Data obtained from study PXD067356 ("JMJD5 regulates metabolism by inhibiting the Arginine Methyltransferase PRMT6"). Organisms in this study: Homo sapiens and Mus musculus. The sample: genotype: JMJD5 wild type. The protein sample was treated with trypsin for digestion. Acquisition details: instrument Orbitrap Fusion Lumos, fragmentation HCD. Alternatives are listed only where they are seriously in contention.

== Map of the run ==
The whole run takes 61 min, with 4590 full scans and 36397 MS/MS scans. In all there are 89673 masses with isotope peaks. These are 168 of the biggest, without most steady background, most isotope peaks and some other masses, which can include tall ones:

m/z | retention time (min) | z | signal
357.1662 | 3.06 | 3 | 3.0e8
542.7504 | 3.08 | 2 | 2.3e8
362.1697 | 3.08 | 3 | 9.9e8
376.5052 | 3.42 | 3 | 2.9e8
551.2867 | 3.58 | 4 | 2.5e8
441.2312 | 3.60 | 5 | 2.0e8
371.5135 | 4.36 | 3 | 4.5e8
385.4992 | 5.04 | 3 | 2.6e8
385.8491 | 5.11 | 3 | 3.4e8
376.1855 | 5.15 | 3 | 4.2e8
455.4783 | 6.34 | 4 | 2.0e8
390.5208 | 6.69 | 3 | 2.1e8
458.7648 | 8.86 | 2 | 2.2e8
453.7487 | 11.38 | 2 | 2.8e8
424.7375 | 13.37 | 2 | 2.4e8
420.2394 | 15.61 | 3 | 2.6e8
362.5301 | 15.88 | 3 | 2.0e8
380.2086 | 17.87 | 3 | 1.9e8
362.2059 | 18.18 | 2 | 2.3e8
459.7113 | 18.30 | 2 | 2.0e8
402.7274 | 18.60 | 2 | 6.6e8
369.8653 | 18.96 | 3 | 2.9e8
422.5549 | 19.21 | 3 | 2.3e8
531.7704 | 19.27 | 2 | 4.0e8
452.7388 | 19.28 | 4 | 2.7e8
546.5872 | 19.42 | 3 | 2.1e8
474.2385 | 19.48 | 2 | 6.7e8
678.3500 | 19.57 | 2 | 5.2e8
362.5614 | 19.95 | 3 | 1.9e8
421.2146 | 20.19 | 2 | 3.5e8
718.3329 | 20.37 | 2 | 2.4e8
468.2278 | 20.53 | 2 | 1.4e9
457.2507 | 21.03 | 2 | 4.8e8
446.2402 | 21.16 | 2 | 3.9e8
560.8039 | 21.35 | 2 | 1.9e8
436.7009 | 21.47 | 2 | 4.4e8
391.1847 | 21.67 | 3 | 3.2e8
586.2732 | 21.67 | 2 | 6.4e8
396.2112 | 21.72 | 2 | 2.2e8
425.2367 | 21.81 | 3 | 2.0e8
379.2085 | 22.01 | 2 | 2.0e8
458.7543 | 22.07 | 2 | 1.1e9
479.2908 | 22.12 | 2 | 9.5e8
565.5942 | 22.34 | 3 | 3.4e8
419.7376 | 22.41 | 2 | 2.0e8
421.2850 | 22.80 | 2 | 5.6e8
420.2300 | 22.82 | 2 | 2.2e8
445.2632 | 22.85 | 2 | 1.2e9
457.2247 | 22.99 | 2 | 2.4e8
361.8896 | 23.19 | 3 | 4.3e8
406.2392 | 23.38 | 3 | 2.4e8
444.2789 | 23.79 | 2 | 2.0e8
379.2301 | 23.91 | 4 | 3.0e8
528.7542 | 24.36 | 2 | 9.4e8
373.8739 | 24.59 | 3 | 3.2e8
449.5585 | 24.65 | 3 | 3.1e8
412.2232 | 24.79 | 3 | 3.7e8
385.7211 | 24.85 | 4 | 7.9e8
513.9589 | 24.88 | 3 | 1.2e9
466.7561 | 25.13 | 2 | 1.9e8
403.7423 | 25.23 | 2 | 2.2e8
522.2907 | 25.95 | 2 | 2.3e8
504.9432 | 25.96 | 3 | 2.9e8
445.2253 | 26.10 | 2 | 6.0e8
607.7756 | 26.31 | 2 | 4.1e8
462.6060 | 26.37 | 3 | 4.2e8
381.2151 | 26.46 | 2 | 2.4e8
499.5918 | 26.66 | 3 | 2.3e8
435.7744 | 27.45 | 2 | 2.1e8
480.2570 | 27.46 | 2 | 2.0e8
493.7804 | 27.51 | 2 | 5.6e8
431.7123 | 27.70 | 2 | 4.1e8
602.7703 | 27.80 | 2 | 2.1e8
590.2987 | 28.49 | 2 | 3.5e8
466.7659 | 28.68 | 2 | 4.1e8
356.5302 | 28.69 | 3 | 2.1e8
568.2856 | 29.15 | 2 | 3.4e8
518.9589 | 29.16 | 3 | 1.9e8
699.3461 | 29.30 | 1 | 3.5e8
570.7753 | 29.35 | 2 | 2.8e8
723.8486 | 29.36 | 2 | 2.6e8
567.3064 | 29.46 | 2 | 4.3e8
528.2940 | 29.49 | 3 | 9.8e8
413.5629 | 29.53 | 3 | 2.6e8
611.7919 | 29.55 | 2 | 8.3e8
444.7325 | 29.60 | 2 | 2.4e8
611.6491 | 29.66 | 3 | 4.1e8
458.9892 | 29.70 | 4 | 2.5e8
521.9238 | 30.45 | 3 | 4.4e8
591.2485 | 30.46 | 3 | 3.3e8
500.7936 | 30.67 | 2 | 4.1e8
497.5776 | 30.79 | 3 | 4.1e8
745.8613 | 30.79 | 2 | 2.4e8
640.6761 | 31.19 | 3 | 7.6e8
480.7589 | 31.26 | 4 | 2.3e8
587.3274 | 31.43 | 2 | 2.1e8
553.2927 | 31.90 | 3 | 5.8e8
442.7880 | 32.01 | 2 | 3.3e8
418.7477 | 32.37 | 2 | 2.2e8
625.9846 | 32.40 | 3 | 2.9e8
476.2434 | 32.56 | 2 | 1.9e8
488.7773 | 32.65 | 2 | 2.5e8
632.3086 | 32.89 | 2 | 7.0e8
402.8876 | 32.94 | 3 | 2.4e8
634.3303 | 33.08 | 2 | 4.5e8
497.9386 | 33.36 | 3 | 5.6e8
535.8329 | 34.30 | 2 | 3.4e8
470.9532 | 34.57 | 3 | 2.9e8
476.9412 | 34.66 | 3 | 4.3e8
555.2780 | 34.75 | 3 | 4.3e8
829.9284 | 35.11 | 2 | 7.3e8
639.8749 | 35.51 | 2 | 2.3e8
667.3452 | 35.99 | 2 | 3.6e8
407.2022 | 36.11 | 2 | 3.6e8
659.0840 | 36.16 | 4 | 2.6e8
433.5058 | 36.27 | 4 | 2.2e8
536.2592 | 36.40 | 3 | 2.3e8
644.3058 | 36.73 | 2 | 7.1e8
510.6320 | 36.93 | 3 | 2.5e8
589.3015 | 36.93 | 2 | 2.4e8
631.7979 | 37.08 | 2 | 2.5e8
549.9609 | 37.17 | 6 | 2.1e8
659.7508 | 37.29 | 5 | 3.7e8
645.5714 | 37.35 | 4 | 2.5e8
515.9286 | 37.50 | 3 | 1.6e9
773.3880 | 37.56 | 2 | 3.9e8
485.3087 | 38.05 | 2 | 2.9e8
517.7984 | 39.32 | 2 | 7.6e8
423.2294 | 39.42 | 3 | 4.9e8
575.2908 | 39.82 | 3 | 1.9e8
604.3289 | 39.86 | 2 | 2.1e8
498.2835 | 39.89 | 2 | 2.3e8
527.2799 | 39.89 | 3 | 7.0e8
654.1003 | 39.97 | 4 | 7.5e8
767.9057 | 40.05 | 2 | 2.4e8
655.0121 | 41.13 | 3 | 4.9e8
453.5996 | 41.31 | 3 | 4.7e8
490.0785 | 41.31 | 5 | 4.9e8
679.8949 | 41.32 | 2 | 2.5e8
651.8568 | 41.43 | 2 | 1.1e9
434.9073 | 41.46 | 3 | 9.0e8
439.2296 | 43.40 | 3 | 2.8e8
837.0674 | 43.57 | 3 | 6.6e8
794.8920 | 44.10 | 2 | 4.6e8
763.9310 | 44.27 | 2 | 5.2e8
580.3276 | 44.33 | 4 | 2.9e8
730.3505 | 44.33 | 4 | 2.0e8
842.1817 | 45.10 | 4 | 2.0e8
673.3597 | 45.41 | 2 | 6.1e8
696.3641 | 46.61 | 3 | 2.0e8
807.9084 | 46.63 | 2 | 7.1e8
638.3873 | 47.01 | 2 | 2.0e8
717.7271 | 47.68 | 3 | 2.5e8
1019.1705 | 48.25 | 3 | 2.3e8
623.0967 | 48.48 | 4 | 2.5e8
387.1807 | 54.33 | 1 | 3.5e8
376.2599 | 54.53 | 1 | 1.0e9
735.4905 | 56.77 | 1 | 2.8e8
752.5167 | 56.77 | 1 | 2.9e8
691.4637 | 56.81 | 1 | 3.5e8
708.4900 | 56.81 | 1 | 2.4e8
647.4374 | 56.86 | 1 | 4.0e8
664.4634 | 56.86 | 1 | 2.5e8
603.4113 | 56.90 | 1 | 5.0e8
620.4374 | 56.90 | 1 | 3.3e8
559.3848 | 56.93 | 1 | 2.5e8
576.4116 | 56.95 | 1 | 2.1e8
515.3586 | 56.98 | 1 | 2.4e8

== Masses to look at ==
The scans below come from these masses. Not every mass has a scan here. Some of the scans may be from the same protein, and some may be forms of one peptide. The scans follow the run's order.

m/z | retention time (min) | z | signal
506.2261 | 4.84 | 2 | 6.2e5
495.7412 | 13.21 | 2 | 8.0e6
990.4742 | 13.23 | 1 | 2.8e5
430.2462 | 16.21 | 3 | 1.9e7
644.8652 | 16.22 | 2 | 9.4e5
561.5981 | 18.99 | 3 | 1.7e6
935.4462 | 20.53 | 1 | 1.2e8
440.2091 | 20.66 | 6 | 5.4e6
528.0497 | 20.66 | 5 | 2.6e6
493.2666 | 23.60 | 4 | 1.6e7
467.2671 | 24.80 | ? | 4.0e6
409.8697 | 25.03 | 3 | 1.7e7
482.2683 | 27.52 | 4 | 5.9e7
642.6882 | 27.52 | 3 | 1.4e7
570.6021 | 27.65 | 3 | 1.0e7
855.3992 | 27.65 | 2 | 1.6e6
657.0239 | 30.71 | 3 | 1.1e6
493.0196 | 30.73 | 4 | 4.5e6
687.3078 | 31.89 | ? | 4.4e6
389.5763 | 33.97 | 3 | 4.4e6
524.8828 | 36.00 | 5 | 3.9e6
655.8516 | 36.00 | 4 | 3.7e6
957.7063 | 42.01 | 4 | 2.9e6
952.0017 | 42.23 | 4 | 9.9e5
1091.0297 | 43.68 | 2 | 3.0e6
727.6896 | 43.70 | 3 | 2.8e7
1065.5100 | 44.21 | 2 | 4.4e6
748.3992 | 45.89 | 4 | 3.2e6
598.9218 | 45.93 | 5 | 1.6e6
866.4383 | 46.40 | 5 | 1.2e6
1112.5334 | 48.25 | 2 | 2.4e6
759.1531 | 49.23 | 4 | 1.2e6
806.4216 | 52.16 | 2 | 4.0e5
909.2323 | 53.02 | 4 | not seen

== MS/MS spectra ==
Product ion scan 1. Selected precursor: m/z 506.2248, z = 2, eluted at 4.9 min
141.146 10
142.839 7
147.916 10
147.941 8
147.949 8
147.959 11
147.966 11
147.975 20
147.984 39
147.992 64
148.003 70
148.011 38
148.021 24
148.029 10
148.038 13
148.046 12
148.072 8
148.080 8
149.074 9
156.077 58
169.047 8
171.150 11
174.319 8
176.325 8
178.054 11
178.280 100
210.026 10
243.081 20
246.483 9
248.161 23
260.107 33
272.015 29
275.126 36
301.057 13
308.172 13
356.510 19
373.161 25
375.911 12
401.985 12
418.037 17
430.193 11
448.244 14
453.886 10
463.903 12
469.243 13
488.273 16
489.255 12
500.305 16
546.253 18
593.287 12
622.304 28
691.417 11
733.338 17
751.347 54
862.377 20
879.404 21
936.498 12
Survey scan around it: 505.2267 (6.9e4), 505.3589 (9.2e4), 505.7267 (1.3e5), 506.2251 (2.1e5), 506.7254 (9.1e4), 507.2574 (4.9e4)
Peptide: MQESGTETK selected as M+1
Confidence in the match: highly likely, 90%
Runners-up: none
Marked peaks: {"248.161": "y(2)", "622.304": "y(6)", "751.347": "y(7)", "879.404": "y(8)", "260.107": "b(2)", "733.338": "y(7)-H2O", "862.377": "y(8)-NH3", "243.081": "b(2)-NH3"}

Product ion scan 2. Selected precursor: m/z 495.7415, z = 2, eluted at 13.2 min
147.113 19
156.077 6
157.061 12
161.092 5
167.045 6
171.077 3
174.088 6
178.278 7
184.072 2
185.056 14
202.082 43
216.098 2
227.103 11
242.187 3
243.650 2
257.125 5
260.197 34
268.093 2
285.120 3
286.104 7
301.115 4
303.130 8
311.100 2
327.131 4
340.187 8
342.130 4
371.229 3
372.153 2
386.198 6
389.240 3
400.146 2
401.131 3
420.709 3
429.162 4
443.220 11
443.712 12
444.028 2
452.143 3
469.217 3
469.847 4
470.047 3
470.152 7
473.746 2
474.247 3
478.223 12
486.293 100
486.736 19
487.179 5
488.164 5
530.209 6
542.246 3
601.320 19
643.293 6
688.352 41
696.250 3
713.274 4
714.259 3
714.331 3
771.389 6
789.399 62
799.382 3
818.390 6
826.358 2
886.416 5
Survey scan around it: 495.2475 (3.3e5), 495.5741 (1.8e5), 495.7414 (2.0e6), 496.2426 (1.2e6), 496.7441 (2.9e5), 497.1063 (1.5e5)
Peptide: SNTSDPEIK
Confidence in the match: almost certain, 99%
Runners-up: none
Marked peaks: {"147.113": "y(1)", "260.197": "y(2)", "389.240": "y(3)", "486.293": "y(4)", "243.650": "y(4)^2", "601.320": "y(5)", "688.352": "y(6)", "789.399": "y(7)", "202.082": "b(2)", "303.130": "b(3)", "242.187": "y(2)-H2O", "371.229": "y(3)-H2O", "771.389": "y(7)-H2O", "386.198": "y(7)-H2O^2", "886.416": "y(8)-NH3", "443.220": "y(8)-H2O^2", "443.712": "y(8)-NH3^2", "184.072": "b(2)-H2O", "185.056": "b(2)-NH3", "285.120": "b(3)-H2O", "286.104": "b(3)-NH3", "372.153": "b(4)-H2O", "487.179": "b(5)-H2O", "488.164": "b(5)-NH3", "713.274": "b(7)-H2O", "714.259": "b(7)-NH3", "826.358": "b(8)-H2O", "174.088": "a(2)", "486.736": "p-H2O^2", "216.098": "internal-NT", "227.103": "internal-PE", "340.187": "internal-PEI", "342.130": "internal-DPE", "429.162": "internal-SDPE"}

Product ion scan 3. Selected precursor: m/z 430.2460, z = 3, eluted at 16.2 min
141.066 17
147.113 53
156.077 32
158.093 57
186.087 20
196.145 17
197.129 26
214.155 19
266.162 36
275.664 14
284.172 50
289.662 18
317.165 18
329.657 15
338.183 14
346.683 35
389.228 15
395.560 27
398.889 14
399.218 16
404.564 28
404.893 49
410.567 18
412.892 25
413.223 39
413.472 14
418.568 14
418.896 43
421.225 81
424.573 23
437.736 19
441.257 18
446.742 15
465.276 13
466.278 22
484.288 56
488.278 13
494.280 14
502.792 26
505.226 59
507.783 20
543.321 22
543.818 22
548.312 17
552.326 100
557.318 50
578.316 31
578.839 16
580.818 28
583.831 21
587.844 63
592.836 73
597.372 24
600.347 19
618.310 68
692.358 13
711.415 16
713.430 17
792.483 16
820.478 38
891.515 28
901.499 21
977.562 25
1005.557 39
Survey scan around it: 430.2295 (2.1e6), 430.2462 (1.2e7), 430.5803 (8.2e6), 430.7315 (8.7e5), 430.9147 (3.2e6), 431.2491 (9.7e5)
Peptide: NAVRHNLSLHK
Confidence in the match: almost certain, 99%
Runners-up: none
Marked peaks: {"147.113": "y(1)", "284.172": "y(2)", "484.288": "y(4)", "597.372": "y(5)", "711.415": "y(6)", "502.792": "y(8)^2", "552.326": "y(9)^2", "587.844": "y(10)^2", "186.087": "b(2)", "441.257": "b(4)", "578.316": "b(5)", "289.662": "b(5)^2", "692.358": "b(6)", "346.683": "b(6)^2", "446.742": "b(8)^2", "1005.557": "b(9)", "266.162": "y(2)-H2O", "466.278": "y(4)-H2O", "543.321": "y(9)-H2O^2", "543.818": "y(9)-NH3^2", "578.839": "y(10)-H2O^2", "437.736": "b(8)-H2O^2", "494.280": "b(9)-H2O^2", "158.093": "a(2)", "977.562": "a(9)", "424.573": "p-NH3^3", "338.183": "internal-SLH"}

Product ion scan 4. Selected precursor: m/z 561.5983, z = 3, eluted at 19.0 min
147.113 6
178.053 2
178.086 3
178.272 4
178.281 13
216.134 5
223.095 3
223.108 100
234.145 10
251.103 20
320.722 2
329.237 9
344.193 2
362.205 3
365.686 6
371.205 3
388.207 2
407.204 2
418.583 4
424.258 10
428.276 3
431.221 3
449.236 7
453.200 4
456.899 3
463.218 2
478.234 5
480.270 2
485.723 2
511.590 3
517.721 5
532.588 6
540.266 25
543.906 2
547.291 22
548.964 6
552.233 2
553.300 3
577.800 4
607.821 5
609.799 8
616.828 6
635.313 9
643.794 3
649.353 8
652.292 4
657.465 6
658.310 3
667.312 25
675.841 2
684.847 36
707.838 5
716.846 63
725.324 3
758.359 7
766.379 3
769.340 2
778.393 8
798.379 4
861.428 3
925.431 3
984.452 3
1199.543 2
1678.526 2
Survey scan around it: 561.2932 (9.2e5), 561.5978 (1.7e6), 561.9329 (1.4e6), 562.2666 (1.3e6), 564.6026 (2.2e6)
Peptide: SYVDRHM[Oxidation]ESLSQSK
Confidence in the match: almost certain, 99%
Runners-up: none
Marked peaks: {"147.113": "y(1)", "234.145": "y(2)", "362.205": "y(3)", "449.236": "y(4)", "649.353": "y(6)", "778.393": "y(7)", "925.431": "y(8)", "463.218": "y(8)^2", "609.799": "y(10)^2", "667.312": "y(11)^2", "716.846": "y(12)^2", "478.234": "y(12)^3", "798.379": "y(13)^2", "532.588": "y(13)^3", "251.103": "b(2)", "758.359": "b(6)", "453.200": "b(7)^2", "517.721": "b(8)^2", "725.324": "b(12)^2", "216.134": "y(2)-H2O", "344.193": "y(3)-H2O", "431.221": "y(4)-H2O", "861.428": "y(8)-CH4SO", "577.800": "y(10)-CH4SO^2", "635.313": "y(11)-CH4SO^2", "658.310": "y(11)-H2O^2", "684.847": "y(12)-CH4SO^2", "707.838": "y(12)-H2O^2", "766.379": "y(13)-CH4SO^2", "552.233": "b(9)-H2O^2", "652.292": "b(11)-H2O^2", "223.108": "a(2)", "540.266": "p-CH4SO^3", "371.205": "internal-VDR"}

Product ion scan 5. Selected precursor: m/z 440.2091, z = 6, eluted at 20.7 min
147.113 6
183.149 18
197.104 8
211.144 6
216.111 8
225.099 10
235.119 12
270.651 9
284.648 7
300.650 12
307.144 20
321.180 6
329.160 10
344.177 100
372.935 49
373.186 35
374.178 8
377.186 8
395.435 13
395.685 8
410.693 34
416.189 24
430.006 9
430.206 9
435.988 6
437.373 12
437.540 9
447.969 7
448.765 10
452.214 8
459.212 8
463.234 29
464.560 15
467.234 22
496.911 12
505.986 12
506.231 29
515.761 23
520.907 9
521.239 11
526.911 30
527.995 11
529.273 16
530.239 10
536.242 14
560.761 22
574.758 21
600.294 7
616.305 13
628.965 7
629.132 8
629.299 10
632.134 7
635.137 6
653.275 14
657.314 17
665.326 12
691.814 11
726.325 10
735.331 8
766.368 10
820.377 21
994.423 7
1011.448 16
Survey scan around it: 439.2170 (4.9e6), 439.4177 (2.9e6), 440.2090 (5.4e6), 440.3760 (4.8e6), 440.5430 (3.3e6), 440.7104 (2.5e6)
Peptide: [Carbamyl]-RESLSHEEHPHSHPLYGHGVC[Carbamidomethyl]K
Confidence in the match: highly likely, 85%
Runners-up: none
Marked peaks: {"147.113": "y(1)", "307.144": "y(2)", "463.234": "y(4)", "600.294": "y(5)", "300.650": "y(5)^2", "657.314": "y(6)", "820.377": "y(7)", "410.693": "y(7)^2", "467.234": "y(8)^2", "515.761": "y(9)^2", "344.177": "y(9)^3", "464.560": "y(12)^3", "496.911": "y(13)^3", "329.160": "b(2)", "416.189": "b(3)", "529.273": "b(4)", "616.305": "b(5)", "377.186": "b(6)^2", "1011.448": "b(8)", "506.231": "b(8)^2", "574.758": "b(9)^2", "691.814": "b(11)^2", "735.331": "b(12)^2", "536.242": "b(13)^3", "994.423": "b(8)-NH3", "726.325": "b(12)-H2O^2", "437.373": "p-NH3^6", "183.149": "internal-PL-CO", "197.104": "internal-SH-CO", "211.144": "internal-PL", "225.099": "internal-SH", "235.119": "internal-HP", "459.212": "internal-HPHS", "437.540": "p-NH3^6+i"}

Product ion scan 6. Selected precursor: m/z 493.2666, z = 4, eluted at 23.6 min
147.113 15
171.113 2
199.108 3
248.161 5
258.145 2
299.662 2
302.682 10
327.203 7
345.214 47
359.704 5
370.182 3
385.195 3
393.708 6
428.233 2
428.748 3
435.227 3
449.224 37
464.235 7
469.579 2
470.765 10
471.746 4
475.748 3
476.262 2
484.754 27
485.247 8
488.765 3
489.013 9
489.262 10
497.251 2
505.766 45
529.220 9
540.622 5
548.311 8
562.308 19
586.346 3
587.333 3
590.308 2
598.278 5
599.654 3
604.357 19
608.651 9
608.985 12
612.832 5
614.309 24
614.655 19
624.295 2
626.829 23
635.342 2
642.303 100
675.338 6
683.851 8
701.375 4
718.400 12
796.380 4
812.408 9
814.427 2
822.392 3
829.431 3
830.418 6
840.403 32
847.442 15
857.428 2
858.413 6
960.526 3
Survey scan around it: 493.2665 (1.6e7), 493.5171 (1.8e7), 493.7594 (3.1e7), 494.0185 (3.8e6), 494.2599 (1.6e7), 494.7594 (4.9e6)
Peptide: RGNNRNGQLLENPRFGK
Confidence in the match: almost certain, 99%
Runners-up: none
Marked peaks: {"147.113": "y(1)", "604.357": "y(5)", "302.682": "y(5)^2", "718.400": "y(6)", "359.704": "y(6)^2", "847.442": "y(7)", "960.526": "y(8)", "299.662": "b(5)^2", "385.195": "b(7)^2", "449.224": "b(8)^2", "505.766": "b(9)^2", "562.308": "b(10)^2", "626.829": "b(11)^2", "683.851": "b(12)^2", "540.622": "b(14)^3", "608.651": "b(16)^3", "587.333": "y(5)-NH3", "701.375": "y(6)-NH3", "829.431": "y(7)-H2O", "830.418": "y(7)-NH3", "497.251": "b(9)-NH3^2", "675.338": "b(12)-NH3^2", "488.765": "p-H2O^4", "489.013": "p-NH3^4", "489.262": "p-NH3^4+i", "608.985": "b(16)^3+i"}

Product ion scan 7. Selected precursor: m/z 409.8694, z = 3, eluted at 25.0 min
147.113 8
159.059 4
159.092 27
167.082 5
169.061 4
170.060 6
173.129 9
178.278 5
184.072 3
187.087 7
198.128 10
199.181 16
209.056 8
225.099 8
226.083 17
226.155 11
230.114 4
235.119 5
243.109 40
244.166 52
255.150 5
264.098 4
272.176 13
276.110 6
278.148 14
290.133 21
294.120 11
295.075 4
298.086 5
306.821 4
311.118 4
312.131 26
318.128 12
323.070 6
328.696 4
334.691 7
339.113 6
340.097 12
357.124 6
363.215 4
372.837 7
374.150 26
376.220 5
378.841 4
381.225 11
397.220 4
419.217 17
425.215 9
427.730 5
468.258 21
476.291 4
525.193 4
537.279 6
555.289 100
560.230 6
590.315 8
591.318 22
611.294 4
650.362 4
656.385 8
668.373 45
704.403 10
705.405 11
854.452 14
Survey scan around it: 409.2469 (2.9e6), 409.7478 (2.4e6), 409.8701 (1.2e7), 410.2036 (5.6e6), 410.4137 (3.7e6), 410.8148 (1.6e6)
Peptide: NQMWLSSHPK
Confidence in the match: almost certain, 99%
Runners-up: none
Marked peaks: {"147.113": "y(1)", "244.166": "y(2)", "381.225": "y(3)", "468.258": "y(4)", "555.289": "y(5)", "278.148": "y(5)^2", "668.373": "y(6)", "334.691": "y(6)^2", "854.452": "y(7)", "427.730": "y(7)^2", "243.109": "b(2)", "374.150": "b(3)", "560.230": "b(4)", "226.155": "y(2)-H2O", "363.215": "y(3)-H2O", "537.279": "y(5)-H2O", "650.362": "y(6)-H2O", "419.217": "y(7)-NH3^2", "225.099": "b(2)-H2O", "226.083": "b(2)-NH3", "357.124": "b(3)-NH3", "235.119": "internal-HP", "290.133": "internal-MW-CO", "294.120": "internal-SSH-H2O", "312.131": "internal-SSH", "318.128": "internal-MW", "425.215": "internal-LSSH", "159.092": "imm W"}

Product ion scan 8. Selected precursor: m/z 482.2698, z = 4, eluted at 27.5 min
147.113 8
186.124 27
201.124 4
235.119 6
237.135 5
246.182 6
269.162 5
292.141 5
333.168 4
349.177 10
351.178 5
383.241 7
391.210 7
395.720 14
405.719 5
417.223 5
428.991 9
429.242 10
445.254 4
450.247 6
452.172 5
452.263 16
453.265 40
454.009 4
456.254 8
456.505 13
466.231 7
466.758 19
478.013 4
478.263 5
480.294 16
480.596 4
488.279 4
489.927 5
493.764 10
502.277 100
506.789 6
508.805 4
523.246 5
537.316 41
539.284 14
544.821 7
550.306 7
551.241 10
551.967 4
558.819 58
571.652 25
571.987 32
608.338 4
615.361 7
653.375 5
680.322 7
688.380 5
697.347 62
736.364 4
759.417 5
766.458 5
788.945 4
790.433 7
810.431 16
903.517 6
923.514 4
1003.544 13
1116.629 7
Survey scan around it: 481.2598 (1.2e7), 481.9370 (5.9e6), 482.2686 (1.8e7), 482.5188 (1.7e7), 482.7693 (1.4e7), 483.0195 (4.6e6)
Peptide: NVHQRPTVALLC[Carbamidomethyl]GPHVK
Confidence in the match: almost certain, 99%
Runners-up: none
Marked peaks: {"147.113": "y(1)", "246.182": "y(2)", "383.241": "y(3)", "480.294": "y(4)", "537.316": "y(5)", "269.162": "y(5)^2", "697.347": "y(6)", "349.177": "y(6)^2", "810.431": "y(7)", "405.719": "y(7)^2", "923.514": "y(8)", "571.652": "y(15)^3", "428.991": "y(15)^4", "351.178": "b(3)", "417.223": "b(7)^2", "466.758": "b(8)^2", "1003.544": "b(9)", "502.277": "b(9)^2", "1116.629": "b(10)", "558.819": "b(10)^2", "615.361": "b(11)^2", "680.322": "y(6)-NH3", "333.168": "b(3)-H2O", "493.764": "b(9)-NH3^2", "550.306": "b(10)-NH3^2", "186.124": "a(2)", "478.013": "p-NH3^4", "201.124": "internal-TV", "235.119": "internal-PH", "237.135": "internal-VH", "292.141": "internal-GPH", "391.210": "internal-GPHV", "452.172": "internal-C[Carbamidomethyl]GPH", "429.242": "y(15)^4+i", "478.263": "p-NH3^4+i", "571.987": "y(15)^3+i"}

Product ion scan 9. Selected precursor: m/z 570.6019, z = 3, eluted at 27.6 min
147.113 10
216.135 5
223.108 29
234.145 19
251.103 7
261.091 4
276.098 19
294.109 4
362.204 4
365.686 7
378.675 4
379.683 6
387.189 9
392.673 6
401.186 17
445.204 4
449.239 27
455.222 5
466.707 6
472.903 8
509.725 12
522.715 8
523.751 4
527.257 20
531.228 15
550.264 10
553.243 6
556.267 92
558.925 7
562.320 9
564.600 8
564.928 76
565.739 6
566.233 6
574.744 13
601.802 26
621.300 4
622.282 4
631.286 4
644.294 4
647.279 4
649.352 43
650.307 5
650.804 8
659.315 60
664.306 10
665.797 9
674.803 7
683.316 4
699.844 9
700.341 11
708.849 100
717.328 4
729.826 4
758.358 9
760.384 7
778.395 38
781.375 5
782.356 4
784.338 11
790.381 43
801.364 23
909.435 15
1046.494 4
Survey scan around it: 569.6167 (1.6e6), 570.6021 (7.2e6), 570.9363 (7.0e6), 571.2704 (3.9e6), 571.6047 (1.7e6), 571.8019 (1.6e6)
Against scan 4, this peptide measures about 27.01 Da heavier. Shared peaks include scan 4's y(1), y(2), y(3), y(4), y(6) and y(7). Moved by the same mass, divided by the ion's charge: that scan's b(7)^2 to 466.707, b(8)^2 to 531.228.
Peptide: [Carbamyl]-SYVDRHMESLSQSK
Confidence in the match: highly likely, 90%
Runners-up: none
Marked peaks: {"147.113": "y(1)", "234.145": "y(2)", "362.204": "y(3)", "449.239": "y(4)", "562.320": "y(5)", "649.352": "y(6)", "778.395": "y(7)", "909.435": "y(8)", "455.222": "y(8)^2", "1046.494": "y(9)", "523.751": "y(9)^2", "601.802": "y(10)^2", "659.315": "y(11)^2", "708.849": "y(12)^2", "472.903": "y(12)^3", "790.381": "y(13)^2", "527.257": "y(13)^3", "294.109": "b(2)", "664.306": "b(5)", "801.364": "b(6)", "401.186": "b(6)^2", "466.707": "b(7)^2", "531.228": "b(8)^2", "574.744": "b(9)^2", "631.286": "b(10)^2", "674.803": "b(11)^2", "216.135": "y(2)-H2O", "760.384": "y(7)-H2O", "650.307": "y(11)-H2O^2", "650.804": "y(11)-NH3^2", "699.844": "y(12)-H2O^2", "700.341": "y(12)-NH3^2", "781.375": "y(13)-H2O^2", "276.098": "b(2)-H2O", "647.279": "b(5)-NH3", "784.338": "b(6)-NH3", "392.673": "b(6)-NH3^2", "522.715": "b(8)-NH3^2", "565.739": "b(9)-H2O^2", "566.233": "b(9)-NH3^2", "622.282": "b(10)-H2O^2", "665.797": "b(11)-H2O^2", "729.826": "b(12)-H2O^2", "564.600": "p-H2O^3", "564.928": "p-NH3^3", "261.091": "internal-ME"}

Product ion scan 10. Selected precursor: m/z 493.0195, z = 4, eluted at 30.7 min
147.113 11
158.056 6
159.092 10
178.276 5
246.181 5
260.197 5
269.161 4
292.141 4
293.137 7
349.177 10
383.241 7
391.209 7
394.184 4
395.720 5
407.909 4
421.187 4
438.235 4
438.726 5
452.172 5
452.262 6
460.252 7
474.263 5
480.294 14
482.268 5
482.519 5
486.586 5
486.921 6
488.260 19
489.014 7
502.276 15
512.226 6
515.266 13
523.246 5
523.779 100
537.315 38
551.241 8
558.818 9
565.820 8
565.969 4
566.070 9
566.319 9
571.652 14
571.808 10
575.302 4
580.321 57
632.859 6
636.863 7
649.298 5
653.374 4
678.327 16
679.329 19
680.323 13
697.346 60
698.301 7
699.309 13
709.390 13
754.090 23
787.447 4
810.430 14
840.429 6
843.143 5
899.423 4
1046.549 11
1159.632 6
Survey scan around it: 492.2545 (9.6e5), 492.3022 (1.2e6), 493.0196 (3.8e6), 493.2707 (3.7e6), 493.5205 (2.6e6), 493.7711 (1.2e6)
Against scan 8, the neutral mass is about 43.00 Da heavier. The peaks in common include scan 8's y(3), y(4), y(5), y(5)^2, y(6), y(6)^2, y(7) and y(15)^3. Moved by the same mass, divided by the ion's charge: that scan's b(3) to 394.184, b(7)^2 to 438.726, b(8)^2 to 488.260, b(9) to 1046.549, b(9)^2 to 523.779.
Peptide: [Carbamyl]-NVHQRPTVALLC[Carbamidomethyl]GPHVK
Confidence in the match: highly likely, 85%
Runners-up: none
Marked peaks: {"147.113": "y(1)", "246.181": "y(2)", "383.241": "y(3)", "480.294": "y(4)", "537.315": "y(5)", "269.161": "y(5)^2", "697.346": "y(6)", "349.177": "y(6)^2", "810.430": "y(7)", "571.652": "y(15)^3", "158.056": "b(1)", "394.184": "b(3)", "438.726": "b(7)^2", "488.260": "b(8)^2", "1046.549": "b(9)", "523.779": "b(9)^2", "1159.632": "b(10)", "580.321": "b(10)^2", "636.863": "b(11)^2", "575.302": "b(15)^3", "680.323": "y(6)-NH3", "515.266": "b(9)-NH3^2", "571.808": "b(10)-NH3^2", "292.141": "internal-GPH", "391.209": "internal-GPHV", "452.172": "internal-C[Carbamidomethyl]GPH"}

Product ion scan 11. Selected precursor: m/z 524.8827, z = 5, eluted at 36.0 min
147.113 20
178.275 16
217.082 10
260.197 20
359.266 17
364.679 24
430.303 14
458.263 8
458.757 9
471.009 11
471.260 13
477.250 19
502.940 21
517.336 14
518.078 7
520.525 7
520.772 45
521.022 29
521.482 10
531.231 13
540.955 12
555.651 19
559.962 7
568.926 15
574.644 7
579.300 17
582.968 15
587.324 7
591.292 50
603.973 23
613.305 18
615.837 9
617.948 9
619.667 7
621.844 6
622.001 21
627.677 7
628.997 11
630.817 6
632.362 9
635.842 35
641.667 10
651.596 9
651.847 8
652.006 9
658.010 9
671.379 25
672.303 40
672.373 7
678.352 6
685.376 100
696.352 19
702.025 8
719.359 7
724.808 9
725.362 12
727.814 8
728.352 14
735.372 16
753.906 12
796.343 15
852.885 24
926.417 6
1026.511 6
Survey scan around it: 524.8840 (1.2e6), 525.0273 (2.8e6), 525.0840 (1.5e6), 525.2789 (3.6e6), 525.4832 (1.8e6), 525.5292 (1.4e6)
Peptide: QELGRVIHLSNLPHSGYSDSAVLK
Confidence in the match: highly likely, 90%
Runners-up: none
Marked peaks: {"147.113": "y(1)", "260.197": "y(2)", "359.266": "y(3)", "430.303": "y(4)", "517.336": "y(5)", "632.362": "y(6)", "1026.511": "y(10)", "630.817": "y(12)^2", "702.025": "b(19)^3", "678.352": "y(13)-H2O^2", "735.372": "y(14)-H2O^2", "458.263": "b(8)-H2O^2", "458.757": "b(8)-NH3^2", "615.837": "b(11)-NH3^2", "672.373": "b(12)-NH3^2", "521.482": "p-NH3^5"}

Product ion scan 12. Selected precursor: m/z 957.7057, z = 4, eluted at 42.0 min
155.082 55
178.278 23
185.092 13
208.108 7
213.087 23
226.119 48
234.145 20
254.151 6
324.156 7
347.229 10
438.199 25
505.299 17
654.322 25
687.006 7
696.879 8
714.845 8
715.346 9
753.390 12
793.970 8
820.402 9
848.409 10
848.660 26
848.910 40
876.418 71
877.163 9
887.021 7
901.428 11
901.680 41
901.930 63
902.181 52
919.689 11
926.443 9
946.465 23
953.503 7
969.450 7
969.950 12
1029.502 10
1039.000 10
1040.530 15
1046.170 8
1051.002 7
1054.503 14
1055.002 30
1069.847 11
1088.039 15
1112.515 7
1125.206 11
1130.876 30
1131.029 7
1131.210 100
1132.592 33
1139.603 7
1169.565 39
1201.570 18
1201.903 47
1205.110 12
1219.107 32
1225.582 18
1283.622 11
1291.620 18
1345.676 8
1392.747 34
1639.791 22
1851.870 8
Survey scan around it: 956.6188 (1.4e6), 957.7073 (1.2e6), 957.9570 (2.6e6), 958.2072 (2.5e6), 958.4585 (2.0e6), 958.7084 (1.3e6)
Peptide: GPAPDPSAQDELGRTLDGIGEPPEHC[Carbamidomethyl]PETEAVSALSK
Confidence in the match: highly likely, 90%
Runners-up: none
Marked peaks: {"234.145": "y(2)", "347.229": "y(3)", "505.299": "y(5)", "1291.620": "y(12)", "714.845": "y(13)^2", "876.418": "y(16)^2", "969.450": "y(18)^2", "1054.503": "y(20)^2", "1130.876": "y(32)^3", "1201.570": "y(34)^3", "901.428": "y(34)^4", "155.082": "b(2)", "226.119": "b(3)", "438.199": "b(5)", "1039.000": "b(21)^2", "208.108": "b(3)-H2O", "324.156": "internal-EPP", "715.346": "y(13)^2+i", "901.680": "y(34)^4+i", "901.930": "y(34)^4+2i", "902.181": "y(34)^4+3i", "969.950": "y(18)^2+i", "1055.002": "y(20)^2+i", "1131.210": "y(32)^3+i", "1201.903": "y(34)^3+i"}

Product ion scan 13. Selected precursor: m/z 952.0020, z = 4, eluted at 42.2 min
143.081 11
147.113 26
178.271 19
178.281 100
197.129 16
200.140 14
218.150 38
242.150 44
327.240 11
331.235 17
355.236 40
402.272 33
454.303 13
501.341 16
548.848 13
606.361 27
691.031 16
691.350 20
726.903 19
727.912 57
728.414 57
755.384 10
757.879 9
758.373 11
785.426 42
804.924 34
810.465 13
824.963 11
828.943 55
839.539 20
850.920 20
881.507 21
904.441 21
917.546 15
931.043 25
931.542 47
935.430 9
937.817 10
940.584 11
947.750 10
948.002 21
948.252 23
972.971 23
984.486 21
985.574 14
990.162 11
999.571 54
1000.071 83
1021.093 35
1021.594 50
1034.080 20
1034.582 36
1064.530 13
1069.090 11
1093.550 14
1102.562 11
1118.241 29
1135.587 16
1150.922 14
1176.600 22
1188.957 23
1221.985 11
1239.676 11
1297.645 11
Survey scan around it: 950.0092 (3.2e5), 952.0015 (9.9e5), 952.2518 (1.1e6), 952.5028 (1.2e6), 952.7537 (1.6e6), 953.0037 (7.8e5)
Peptide: AAVLVANTVDREGRPVLVHC[Trioxidation]SDGWDRTPQIVALAK
Confidence in the match: highly likely, 90%
Runners-up: none
Marked peaks: {"147.113": "y(1)", "218.150": "y(2)", "331.235": "y(3)", "402.272": "y(4)", "501.341": "y(5)", "839.539": "y(8)", "940.584": "y(9)", "548.848": "y(10)^2", "606.361": "y(11)^2", "727.912": "y(13)^2", "785.426": "y(14)^2", "828.943": "y(15)^2", "904.441": "y(16)^2", "972.971": "y(17)^2", "1150.922": "y(31)^3", "143.081": "b(2)", "242.150": "b(3)", "355.236": "b(4)", "454.303": "b(5)", "1239.676": "b(12)", "726.903": "b(14)^2", "824.963": "b(16)^2", "881.507": "b(17)^2", "931.043": "b(18)^2", "999.571": "b(19)^2", "1297.645": "b(24)^2", "1064.530": "b(29)^3", "200.140": "y(2)-H2O", "327.240": "a(4)", "947.750": "p-NH3^4", "197.129": "internal-PV", "728.414": "y(13)^2+i", "931.542": "b(18)^2+i", "948.002": "p-NH3^4+i", "948.252": "p-NH3^4+2i", "1000.071": "b(19)^2+i"}

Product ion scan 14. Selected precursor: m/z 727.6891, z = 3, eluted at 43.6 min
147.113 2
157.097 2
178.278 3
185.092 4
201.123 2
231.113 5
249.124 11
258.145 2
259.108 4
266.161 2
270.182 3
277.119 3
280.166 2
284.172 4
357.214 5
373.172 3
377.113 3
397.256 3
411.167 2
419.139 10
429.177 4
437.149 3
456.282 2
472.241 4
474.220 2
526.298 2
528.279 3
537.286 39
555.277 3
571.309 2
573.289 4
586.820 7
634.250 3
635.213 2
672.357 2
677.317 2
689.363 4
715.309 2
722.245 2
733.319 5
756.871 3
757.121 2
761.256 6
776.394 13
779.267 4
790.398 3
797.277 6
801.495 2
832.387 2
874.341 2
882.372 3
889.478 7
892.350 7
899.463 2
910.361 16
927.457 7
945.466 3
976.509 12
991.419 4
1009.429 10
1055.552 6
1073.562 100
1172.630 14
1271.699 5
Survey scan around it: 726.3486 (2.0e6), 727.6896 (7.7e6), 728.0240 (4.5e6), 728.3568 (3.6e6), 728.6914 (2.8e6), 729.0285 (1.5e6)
Peptide: EFC[Carbamidomethyl]TDSGLVVPSISYELHK
Confidence in the match: almost certain, 99%
Runners-up: none
Marked peaks: {"147.113": "y(1)", "284.172": "y(2)", "397.256": "y(3)", "526.298": "y(4)", "689.363": "y(5)", "776.394": "y(6)", "889.478": "y(7)", "976.509": "y(8)", "1073.562": "y(9)", "537.286": "y(9)^2", "1172.630": "y(10)", "586.820": "y(10)^2", "1271.699": "y(11)", "277.119": "b(2)", "437.149": "b(3)", "797.277": "b(7)", "910.361": "b(8)", "1009.429": "b(9)", "266.161": "y(2)-H2O", "1055.552": "y(9)-H2O", "528.279": "y(9)-H2O^2", "259.108": "b(2)-H2O", "419.139": "b(3)-H2O", "635.213": "b(5)-H2O", "722.245": "b(6)-H2O", "779.267": "b(7)-H2O", "892.350": "b(8)-H2O", "991.419": "b(9)-H2O", "249.124": "a(2)", "882.372": "a(8)", "157.097": "internal-PS-CO", "185.092": "internal-PS", "201.123": "internal-SI", "258.145": "internal-SGL", "270.182": "internal-GLV", "357.214": "internal-SGLV", "373.172": "internal-DSGL", "377.113": "internal-C[Carbamidomethyl]TD", "677.317": "internal-PSISYE"}

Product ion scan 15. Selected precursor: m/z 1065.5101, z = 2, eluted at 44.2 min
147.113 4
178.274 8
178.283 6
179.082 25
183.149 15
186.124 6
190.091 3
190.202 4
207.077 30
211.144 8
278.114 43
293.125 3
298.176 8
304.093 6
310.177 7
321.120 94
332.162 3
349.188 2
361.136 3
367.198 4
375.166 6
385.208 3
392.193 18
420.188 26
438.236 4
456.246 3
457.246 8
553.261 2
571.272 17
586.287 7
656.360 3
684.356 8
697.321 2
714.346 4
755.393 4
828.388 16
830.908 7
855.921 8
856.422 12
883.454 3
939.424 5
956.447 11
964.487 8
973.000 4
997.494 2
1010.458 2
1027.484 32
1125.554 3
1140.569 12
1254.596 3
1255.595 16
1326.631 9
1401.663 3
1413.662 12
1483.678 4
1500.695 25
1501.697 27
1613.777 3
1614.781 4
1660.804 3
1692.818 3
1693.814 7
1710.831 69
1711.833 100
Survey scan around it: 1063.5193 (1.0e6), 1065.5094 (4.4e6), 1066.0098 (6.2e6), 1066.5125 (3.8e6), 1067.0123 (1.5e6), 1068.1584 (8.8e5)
Peptide: [Carbamyl]-YNVPISSADIAQNQEFYK
Confidence in the match: highly likely, 85%
Runners-up: none
Marked peaks: {"147.113": "y(1)", "310.177": "y(2)", "457.246": "y(3)", "586.287": "y(4)", "714.346": "y(5)", "828.388": "y(6)", "956.447": "y(7)", "1027.484": "y(8)", "1140.569": "y(9)", "1255.595": "y(10)", "1326.631": "y(11)", "1413.662": "y(12)", "1500.695": "y(13)", "1613.777": "y(14)", "1710.831": "y(15)", "855.921": "y(15)^2", "207.077": "b(1)", "321.120": "b(2)", "420.188": "b(3)", "697.321": "y(5)-NH3", "939.424": "y(7)-NH3", "1010.458": "y(8)-NH3", "1483.678": "y(13)-NH3", "1692.818": "y(15)-H2O", "1693.814": "y(15)-NH3", "304.093": "b(2)-NH3", "179.082": "a(1)", "293.125": "a(2)", "392.193": "a(3)", "183.149": "internal-PI-CO", "211.144": "internal-PI", "298.176": "internal-PIS", "361.136": "internal-SSAD", "385.208": "internal-PISS", "456.246": "internal-PISSA", "571.272": "internal-PISSAD", "856.422": "y(15)^2+i", "1501.697": "y(13)+i", "1614.781": "y(14)+i", "1711.833": "y(15)+i"}

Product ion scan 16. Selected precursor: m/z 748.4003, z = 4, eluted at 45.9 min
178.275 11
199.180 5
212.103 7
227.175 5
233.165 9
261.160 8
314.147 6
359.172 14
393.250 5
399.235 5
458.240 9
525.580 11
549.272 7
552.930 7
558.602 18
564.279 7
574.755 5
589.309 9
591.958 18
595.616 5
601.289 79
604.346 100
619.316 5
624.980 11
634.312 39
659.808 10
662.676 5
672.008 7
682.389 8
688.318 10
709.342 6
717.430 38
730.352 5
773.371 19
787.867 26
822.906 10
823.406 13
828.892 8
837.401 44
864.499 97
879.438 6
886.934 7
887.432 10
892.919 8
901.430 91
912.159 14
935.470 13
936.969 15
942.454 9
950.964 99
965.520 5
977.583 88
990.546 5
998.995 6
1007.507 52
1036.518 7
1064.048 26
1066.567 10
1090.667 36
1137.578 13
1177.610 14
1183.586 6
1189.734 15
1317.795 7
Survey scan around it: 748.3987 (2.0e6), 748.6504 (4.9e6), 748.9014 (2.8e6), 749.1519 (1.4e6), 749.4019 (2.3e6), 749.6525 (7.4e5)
Peptide: GAQGISC[Carbamidomethyl]GRHLANHDVQVILFLPNFVK
Confidence in the match: almost certain, 99%
Runners-up: none
Marked peaks: {"393.250": "y(3)", "604.346": "y(5)", "717.430": "y(6)", "864.499": "y(7)", "977.583": "y(8)", "1090.667": "y(9)", "1189.734": "y(10)", "1317.795": "y(11)", "912.159": "y(24)^3", "314.147": "b(4)", "730.352": "b(14)^2", "787.867": "b(15)^2", "525.580": "b(15)^3", "837.401": "b(16)^2", "558.602": "b(16)^3", "901.430": "b(17)^2", "601.289": "b(17)^3", "950.964": "b(18)^2", "634.312": "b(18)^3", "1007.507": "b(19)^2", "672.008": "b(19)^3", "1064.048": "b(20)^2", "828.892": "b(16)-NH3^2", "892.919": "b(17)-NH3^2", "942.454": "b(18)-NH3^2", "998.995": "b(19)-NH3^2", "199.180": "internal-IL-CO", "212.103": "internal-PN", "227.175": "internal-IL", "233.165": "internal-LF-CO", "261.160": "internal-LF", "359.172": "internal-PNF", "458.240": "internal-PNFV"}

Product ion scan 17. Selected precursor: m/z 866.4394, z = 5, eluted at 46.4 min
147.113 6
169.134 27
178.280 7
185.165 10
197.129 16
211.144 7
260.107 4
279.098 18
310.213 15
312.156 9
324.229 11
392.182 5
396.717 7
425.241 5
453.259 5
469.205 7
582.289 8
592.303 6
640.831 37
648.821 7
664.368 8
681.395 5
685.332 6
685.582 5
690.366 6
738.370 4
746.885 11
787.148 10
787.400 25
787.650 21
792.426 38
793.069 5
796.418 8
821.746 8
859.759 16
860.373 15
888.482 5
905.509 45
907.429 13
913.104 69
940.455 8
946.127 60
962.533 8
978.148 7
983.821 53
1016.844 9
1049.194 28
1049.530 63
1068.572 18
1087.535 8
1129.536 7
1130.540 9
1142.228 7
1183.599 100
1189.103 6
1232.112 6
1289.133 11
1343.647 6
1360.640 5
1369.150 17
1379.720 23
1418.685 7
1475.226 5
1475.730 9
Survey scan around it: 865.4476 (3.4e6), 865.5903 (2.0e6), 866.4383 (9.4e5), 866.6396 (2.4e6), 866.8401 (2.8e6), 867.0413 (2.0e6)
Peptide: LPIPDQQLYDPVLVC[Carbamidomethyl]NSC[Carbamidomethyl]YEHIQVSRARELMSQQLK
Confidence in the match: more likely than not, 75%
Runners-up: PLIPDQQLYDPVLVC[Carbamidomethyl]NSC[Carbamidomethyl]YEHIQVSRARELMSQQLK - less likely, 10%
The peaks leave doubt about the order of one residue pair.
Marked peaks for the leading candidate: {"147.113": "y(1)", "962.533": "y(16)^2", "1232.112": "y(20)^2", "821.746": "y(20)^3", "1289.133": "y(21)^2", "859.759": "y(21)^3", "1369.150": "y(22)^2", "913.104": "y(22)^3", "1418.685": "y(23)^2", "946.127": "y(23)^3", "1475.226": "y(24)^2", "983.821": "y(24)^3", "1016.844": "y(25)^3", "1049.194": "y(26)^3", "1087.535": "y(27)^3", "211.144": "b(2)", "324.229": "b(3)", "664.368": "b(6)", "792.426": "b(7)", "905.509": "b(8)", "1068.572": "b(9)", "1183.599": "b(10)", "1379.720": "b(12)", "1360.640": "y(22)-NH3^2", "888.482": "b(8)-NH3", "169.134": "internal-PV-CO", "197.129": "internal-PV", "260.107": "internal-VC[Carbamidomethyl]", "279.098": "internal-YD", "310.213": "internal-PVL", "312.156": "internal-DPV", "392.182": "internal-LYD", "425.241": "internal-DPVL", "469.205": "internal-PDQQ", "582.289": "internal-PDQQL", "1049.530": "y(26)^3+i", "1475.730": "y(24)^2+i"}

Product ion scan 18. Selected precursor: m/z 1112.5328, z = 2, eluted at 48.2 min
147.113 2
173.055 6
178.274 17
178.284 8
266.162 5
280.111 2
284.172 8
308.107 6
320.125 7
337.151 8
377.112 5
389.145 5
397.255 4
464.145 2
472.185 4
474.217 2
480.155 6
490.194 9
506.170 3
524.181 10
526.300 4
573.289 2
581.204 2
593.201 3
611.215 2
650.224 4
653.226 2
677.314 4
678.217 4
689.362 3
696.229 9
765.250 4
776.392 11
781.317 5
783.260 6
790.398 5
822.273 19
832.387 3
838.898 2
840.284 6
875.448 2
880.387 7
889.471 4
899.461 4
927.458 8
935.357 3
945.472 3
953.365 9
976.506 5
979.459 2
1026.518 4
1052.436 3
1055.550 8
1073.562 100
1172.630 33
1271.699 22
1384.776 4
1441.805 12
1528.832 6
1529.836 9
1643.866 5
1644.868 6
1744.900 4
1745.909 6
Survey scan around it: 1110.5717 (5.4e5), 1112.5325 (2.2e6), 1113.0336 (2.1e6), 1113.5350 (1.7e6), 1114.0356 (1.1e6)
Relative to scan 14, the neutral mass is about 43.01 Da heavier. The peaks in common include that scan's y(4), y(5), y(6), y(7), y(8), y(9), y(10) and y(11). Shifted by that mass: scan 14's b(2) to 320.125, b(3) to 480.155, b(7) to 840.284, b(8) to 953.365, b(9) to 1052.436.
Peptide: [Carbamyl]-EFC[Carbamidomethyl]TDSGLVVPSISYELHK
Confidence in the match: highly likely, 90%
Runners-up: none
Marked peaks: {"147.113": "y(1)", "284.172": "y(2)", "397.255": "y(3)", "526.300": "y(4)", "689.362": "y(5)", "776.392": "y(6)", "889.471": "y(7)", "976.506": "y(8)", "1073.562": "y(9)", "1172.630": "y(10)", "1271.699": "y(11)", "1384.776": "y(12)", "1441.805": "y(13)", "1528.832": "y(14)", "1643.866": "y(15)", "1744.900": "y(16)", "1026.518": "y(18)^2", "173.055": "b(1)", "320.125": "b(2)", "480.155": "b(3)", "581.204": "b(4)", "696.229": "b(5)", "783.260": "b(6)", "840.284": "b(7)", "953.365": "b(8)", "1052.436": "b(9)", "266.162": "y(2)-H2O", "1055.550": "y(9)-H2O", "678.217": "b(5)-H2O", "765.250": "b(6)-H2O", "822.273": "b(7)-H2O", "935.357": "b(8)-H2O", "280.111": "internal-FC[Carbamidomethyl]-CO", "308.107": "internal-FC[Carbamidomethyl]", "377.112": "internal-C[Carbamidomethyl]TD", "464.145": "internal-C[Carbamidomethyl]TDS", "524.181": "internal-FC[Carbamidomethyl]TD", "677.314": "internal-PSISYE", "1529.836": "y(14)+i", "1644.868": "y(15)+i", "1745.909": "y(16)+i"}

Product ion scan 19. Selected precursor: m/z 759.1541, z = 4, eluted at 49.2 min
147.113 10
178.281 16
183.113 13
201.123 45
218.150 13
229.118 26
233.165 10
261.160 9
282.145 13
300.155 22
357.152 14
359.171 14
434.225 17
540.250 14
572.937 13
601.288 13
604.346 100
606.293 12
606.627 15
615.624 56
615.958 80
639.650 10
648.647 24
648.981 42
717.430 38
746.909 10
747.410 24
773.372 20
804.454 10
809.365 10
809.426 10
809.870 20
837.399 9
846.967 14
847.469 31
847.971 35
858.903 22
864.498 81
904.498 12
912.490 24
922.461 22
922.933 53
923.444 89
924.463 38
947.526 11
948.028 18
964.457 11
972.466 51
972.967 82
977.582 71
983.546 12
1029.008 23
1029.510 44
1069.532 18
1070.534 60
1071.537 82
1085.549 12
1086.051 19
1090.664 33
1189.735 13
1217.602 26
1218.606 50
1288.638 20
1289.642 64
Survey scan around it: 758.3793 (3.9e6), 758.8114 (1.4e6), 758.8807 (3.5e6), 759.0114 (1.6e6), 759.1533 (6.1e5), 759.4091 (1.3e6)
Peptide: not identified

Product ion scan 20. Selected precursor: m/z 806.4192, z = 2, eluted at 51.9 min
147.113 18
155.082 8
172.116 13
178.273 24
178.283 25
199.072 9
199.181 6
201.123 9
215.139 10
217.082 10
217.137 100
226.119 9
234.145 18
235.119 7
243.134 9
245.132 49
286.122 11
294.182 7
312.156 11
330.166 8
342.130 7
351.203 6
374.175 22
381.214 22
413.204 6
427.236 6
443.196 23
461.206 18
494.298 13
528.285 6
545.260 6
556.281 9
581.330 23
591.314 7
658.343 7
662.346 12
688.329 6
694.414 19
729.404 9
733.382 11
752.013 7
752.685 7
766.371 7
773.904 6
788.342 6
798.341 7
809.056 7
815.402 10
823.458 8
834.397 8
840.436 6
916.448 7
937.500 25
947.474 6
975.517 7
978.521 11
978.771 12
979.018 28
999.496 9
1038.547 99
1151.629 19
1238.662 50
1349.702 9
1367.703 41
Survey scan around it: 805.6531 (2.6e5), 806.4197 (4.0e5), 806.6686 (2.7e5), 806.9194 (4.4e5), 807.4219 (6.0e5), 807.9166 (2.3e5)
Peptide: MLESITNELSLFSK
Confidence in the match: almost certain, 99%
Runners-up: none
Marked peaks: {"147.113": "y(1)", "234.145": "y(2)", "381.214": "y(3)", "494.298": "y(4)", "581.330": "y(5)", "694.414": "y(6)", "823.458": "y(7)", "937.500": "y(8)", "1038.547": "y(9)", "1151.629": "y(10)", "1238.662": "y(11)", "1367.703": "y(12)", "245.132": "b(2)", "374.175": "b(3)", "461.206": "b(4)", "1349.702": "y(12)-H2O", "443.196": "b(4)-H2O", "556.281": "b(5)-H2O", "217.137": "a(2)", "199.072": "internal-ES-H2O", "201.123": "internal-SI", "215.139": "internal-IT", "217.082": "internal-ES", "243.134": "internal-LE", "312.156": "internal-LES-H2O", "330.166": "internal-LES"}

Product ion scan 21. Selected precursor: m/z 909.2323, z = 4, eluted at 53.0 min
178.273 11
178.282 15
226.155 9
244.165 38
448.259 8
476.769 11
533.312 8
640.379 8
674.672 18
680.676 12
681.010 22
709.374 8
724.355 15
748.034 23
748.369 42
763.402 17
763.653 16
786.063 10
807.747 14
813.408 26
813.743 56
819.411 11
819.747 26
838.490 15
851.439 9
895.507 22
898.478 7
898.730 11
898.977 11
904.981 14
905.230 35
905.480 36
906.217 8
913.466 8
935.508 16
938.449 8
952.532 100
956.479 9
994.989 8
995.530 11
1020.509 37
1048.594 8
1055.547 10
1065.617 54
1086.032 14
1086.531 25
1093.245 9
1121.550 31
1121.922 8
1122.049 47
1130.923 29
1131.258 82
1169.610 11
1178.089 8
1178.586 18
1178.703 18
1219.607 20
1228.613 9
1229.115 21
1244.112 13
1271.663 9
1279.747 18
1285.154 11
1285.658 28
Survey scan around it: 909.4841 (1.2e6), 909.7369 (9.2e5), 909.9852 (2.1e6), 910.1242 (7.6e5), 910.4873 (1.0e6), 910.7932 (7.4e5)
Peptide: HGLTLERRLEMTGVC[Carbamidomethyl]ASQMALTLLGGPNRLNPK
Confidence in the match: highly likely, 90%
Runners-up: none
Marked peaks: {"244.165": "y(2)", "838.490": "y(7)", "895.507": "y(8)", "448.259": "y(8)^2", "952.532": "y(9)", "476.769": "y(9)^2", "1065.617": "y(10)", "533.312": "y(10)^2", "1178.703": "y(11)", "1279.747": "y(12)", "640.379": "y(12)^2", "956.479": "b(17)^2", "1020.509": "b(18)^2", "680.676": "b(18)^3", "1086.032": "b(19)^2", "724.355": "b(19)^3", "1121.550": "b(20)^2", "748.034": "b(20)^3", "1178.089": "b(21)^2", "1228.613": "b(22)^2", "819.411": "b(22)^3", "1285.154": "b(23)^2", "1130.923": "b(31)^3", "226.155": "y(2)-H2O", "935.508": "y(9)-NH3", "1048.594": "y(10)-NH3", "1219.607": "b(22)-H2O^2", "904.981": "p-NH3^4", "681.010": "b(18)^3+i", "748.369": "b(20)^3+i", "819.747": "b(22)^3+i", "905.230": "p-NH3^4+i", "905.480": "p-NH3^4+2i", "1086.531": "b(19)^2+i", "1122.049": "b(20)^2+i", "1131.258": "b(31)^3+i", "1178.586": "b(21)^2+i", "1229.115": "b(22)^2+i", "1285.658": "b(23)^2+i"}

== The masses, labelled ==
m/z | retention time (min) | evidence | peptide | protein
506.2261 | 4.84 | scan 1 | MQESGTETK selected as M+1 | FOXP1
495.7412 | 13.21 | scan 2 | SNTSDPEIK | MTMR4
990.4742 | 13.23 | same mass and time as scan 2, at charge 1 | SNTSDPEIK | MTMR4
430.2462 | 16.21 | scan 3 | NAVRHNLSLHK | FOXP1 (or a close relative)
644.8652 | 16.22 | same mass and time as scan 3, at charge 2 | NAVRHNLSLHK | FOXP1 (or a close relative)
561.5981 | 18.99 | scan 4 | SYVDRHM[Oxidation]ESLSQSK | EDC3
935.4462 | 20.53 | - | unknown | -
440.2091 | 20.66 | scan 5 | [Carbamyl]-RESLSHEEHPHSHPLYGHGVC[Carbamidomethyl]K | FOXP1
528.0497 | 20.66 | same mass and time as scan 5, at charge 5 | [Carbamyl]-RESLSHEEHPHSHPLYGHGVC[Carbamidomethyl]K | FOXP1
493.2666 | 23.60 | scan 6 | RGNNRNGQLLENPRFGK | MTMR4
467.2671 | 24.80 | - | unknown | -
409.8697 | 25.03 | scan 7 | NQMWLSSHPK | MTMR4
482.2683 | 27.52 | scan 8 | NVHQRPTVALLC[Carbamidomethyl]GPHVK | EDC3
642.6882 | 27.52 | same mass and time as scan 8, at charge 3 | NVHQRPTVALLC[Carbamidomethyl]GPHVK | EDC3
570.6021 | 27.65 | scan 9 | [Carbamyl]-SYVDRHMESLSQSK | EDC3
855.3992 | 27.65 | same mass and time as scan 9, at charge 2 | [Carbamyl]-SYVDRHMESLSQSK | EDC3
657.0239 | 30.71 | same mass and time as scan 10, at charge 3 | [Carbamyl]-NVHQRPTVALLC[Carbamidomethyl]GPHVK | EDC3
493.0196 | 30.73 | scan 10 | [Carbamyl]-NVHQRPTVALLC[Carbamidomethyl]GPHVK | EDC3
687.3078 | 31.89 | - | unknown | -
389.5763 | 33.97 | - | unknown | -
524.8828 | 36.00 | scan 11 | QELGRVIHLSNLPHSGYSDSAVLK | MATR3
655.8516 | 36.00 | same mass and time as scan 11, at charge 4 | QELGRVIHLSNLPHSGYSDSAVLK | MATR3
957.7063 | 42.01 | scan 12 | GPAPDPSAQDELGRTLDGIGEPPEHC[Carbamidomethyl]PETEAVSALSK | MTMR4
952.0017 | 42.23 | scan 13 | AAVLVANTVDREGRPVLVHC[Trioxidation]SDGWDRTPQIVALAK | MTMR4
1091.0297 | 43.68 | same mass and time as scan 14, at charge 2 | EFC[Carbamidomethyl]TDSGLVVPSISYELHK | EDC3
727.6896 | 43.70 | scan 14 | EFC[Carbamidomethyl]TDSGLVVPSISYELHK | EDC3
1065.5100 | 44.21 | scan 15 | [Carbamyl]-YNVPISSADIAQNQEFYK | FOXP1
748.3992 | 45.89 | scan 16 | GAQGISC[Carbamidomethyl]GRHLANHDVQVILFLPNFVK | EDC3
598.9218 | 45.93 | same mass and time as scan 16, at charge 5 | GAQGISC[Carbamidomethyl]GRHLANHDVQVILFLPNFVK | EDC3
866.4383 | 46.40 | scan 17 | LPIPDQQLYDPVLVC[Carbamidomethyl]NSC[Carbamidomethyl]YEHIQVSRARELMSQQLK (uncertain) | MTMR4, if the peptide is right
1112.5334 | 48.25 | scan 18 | [Carbamyl]-EFC[Carbamidomethyl]TDSGLVVPSISYELHK | EDC3
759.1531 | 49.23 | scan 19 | unknown | -
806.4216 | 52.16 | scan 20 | MLESITNELSLFSK | EDC3
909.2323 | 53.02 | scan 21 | HGLTLERRLEMTGVC[Carbamidomethyl]ASQMALTLLGGPNRLNPK | EDC3

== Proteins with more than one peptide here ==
- Scans 1, 3, 5 and 15: 4 peptides of Forkhead box protein P1 (FOXP1, Q9H334). These scans cover residues 2-10, 288-309, 443-460 and 511-521 of its 677 residues. 1 of the peptides could also come from a close relative.
- Scans 2, 6, 7, 12 and 13: 5 peptides of Phosphatidylinositol-3,5-bisphosphate 3-phosphatase MTMR4 (MTMR4, Q9NYA4). These scans cover residues 388-422, 715-723, 730-766, 866-882 and 979-988 of its 1195 residues. Scan 17 may belong here too.
- Scans 4, 8, 9, 10, 14, 16, 18, 20 and 21: 6 peptides of Enhancer of mRNA-decapping protein 3 (EDC3, Q96F86). These scans cover residues 140-153, 270-288 and 297-387 of its 508 residues.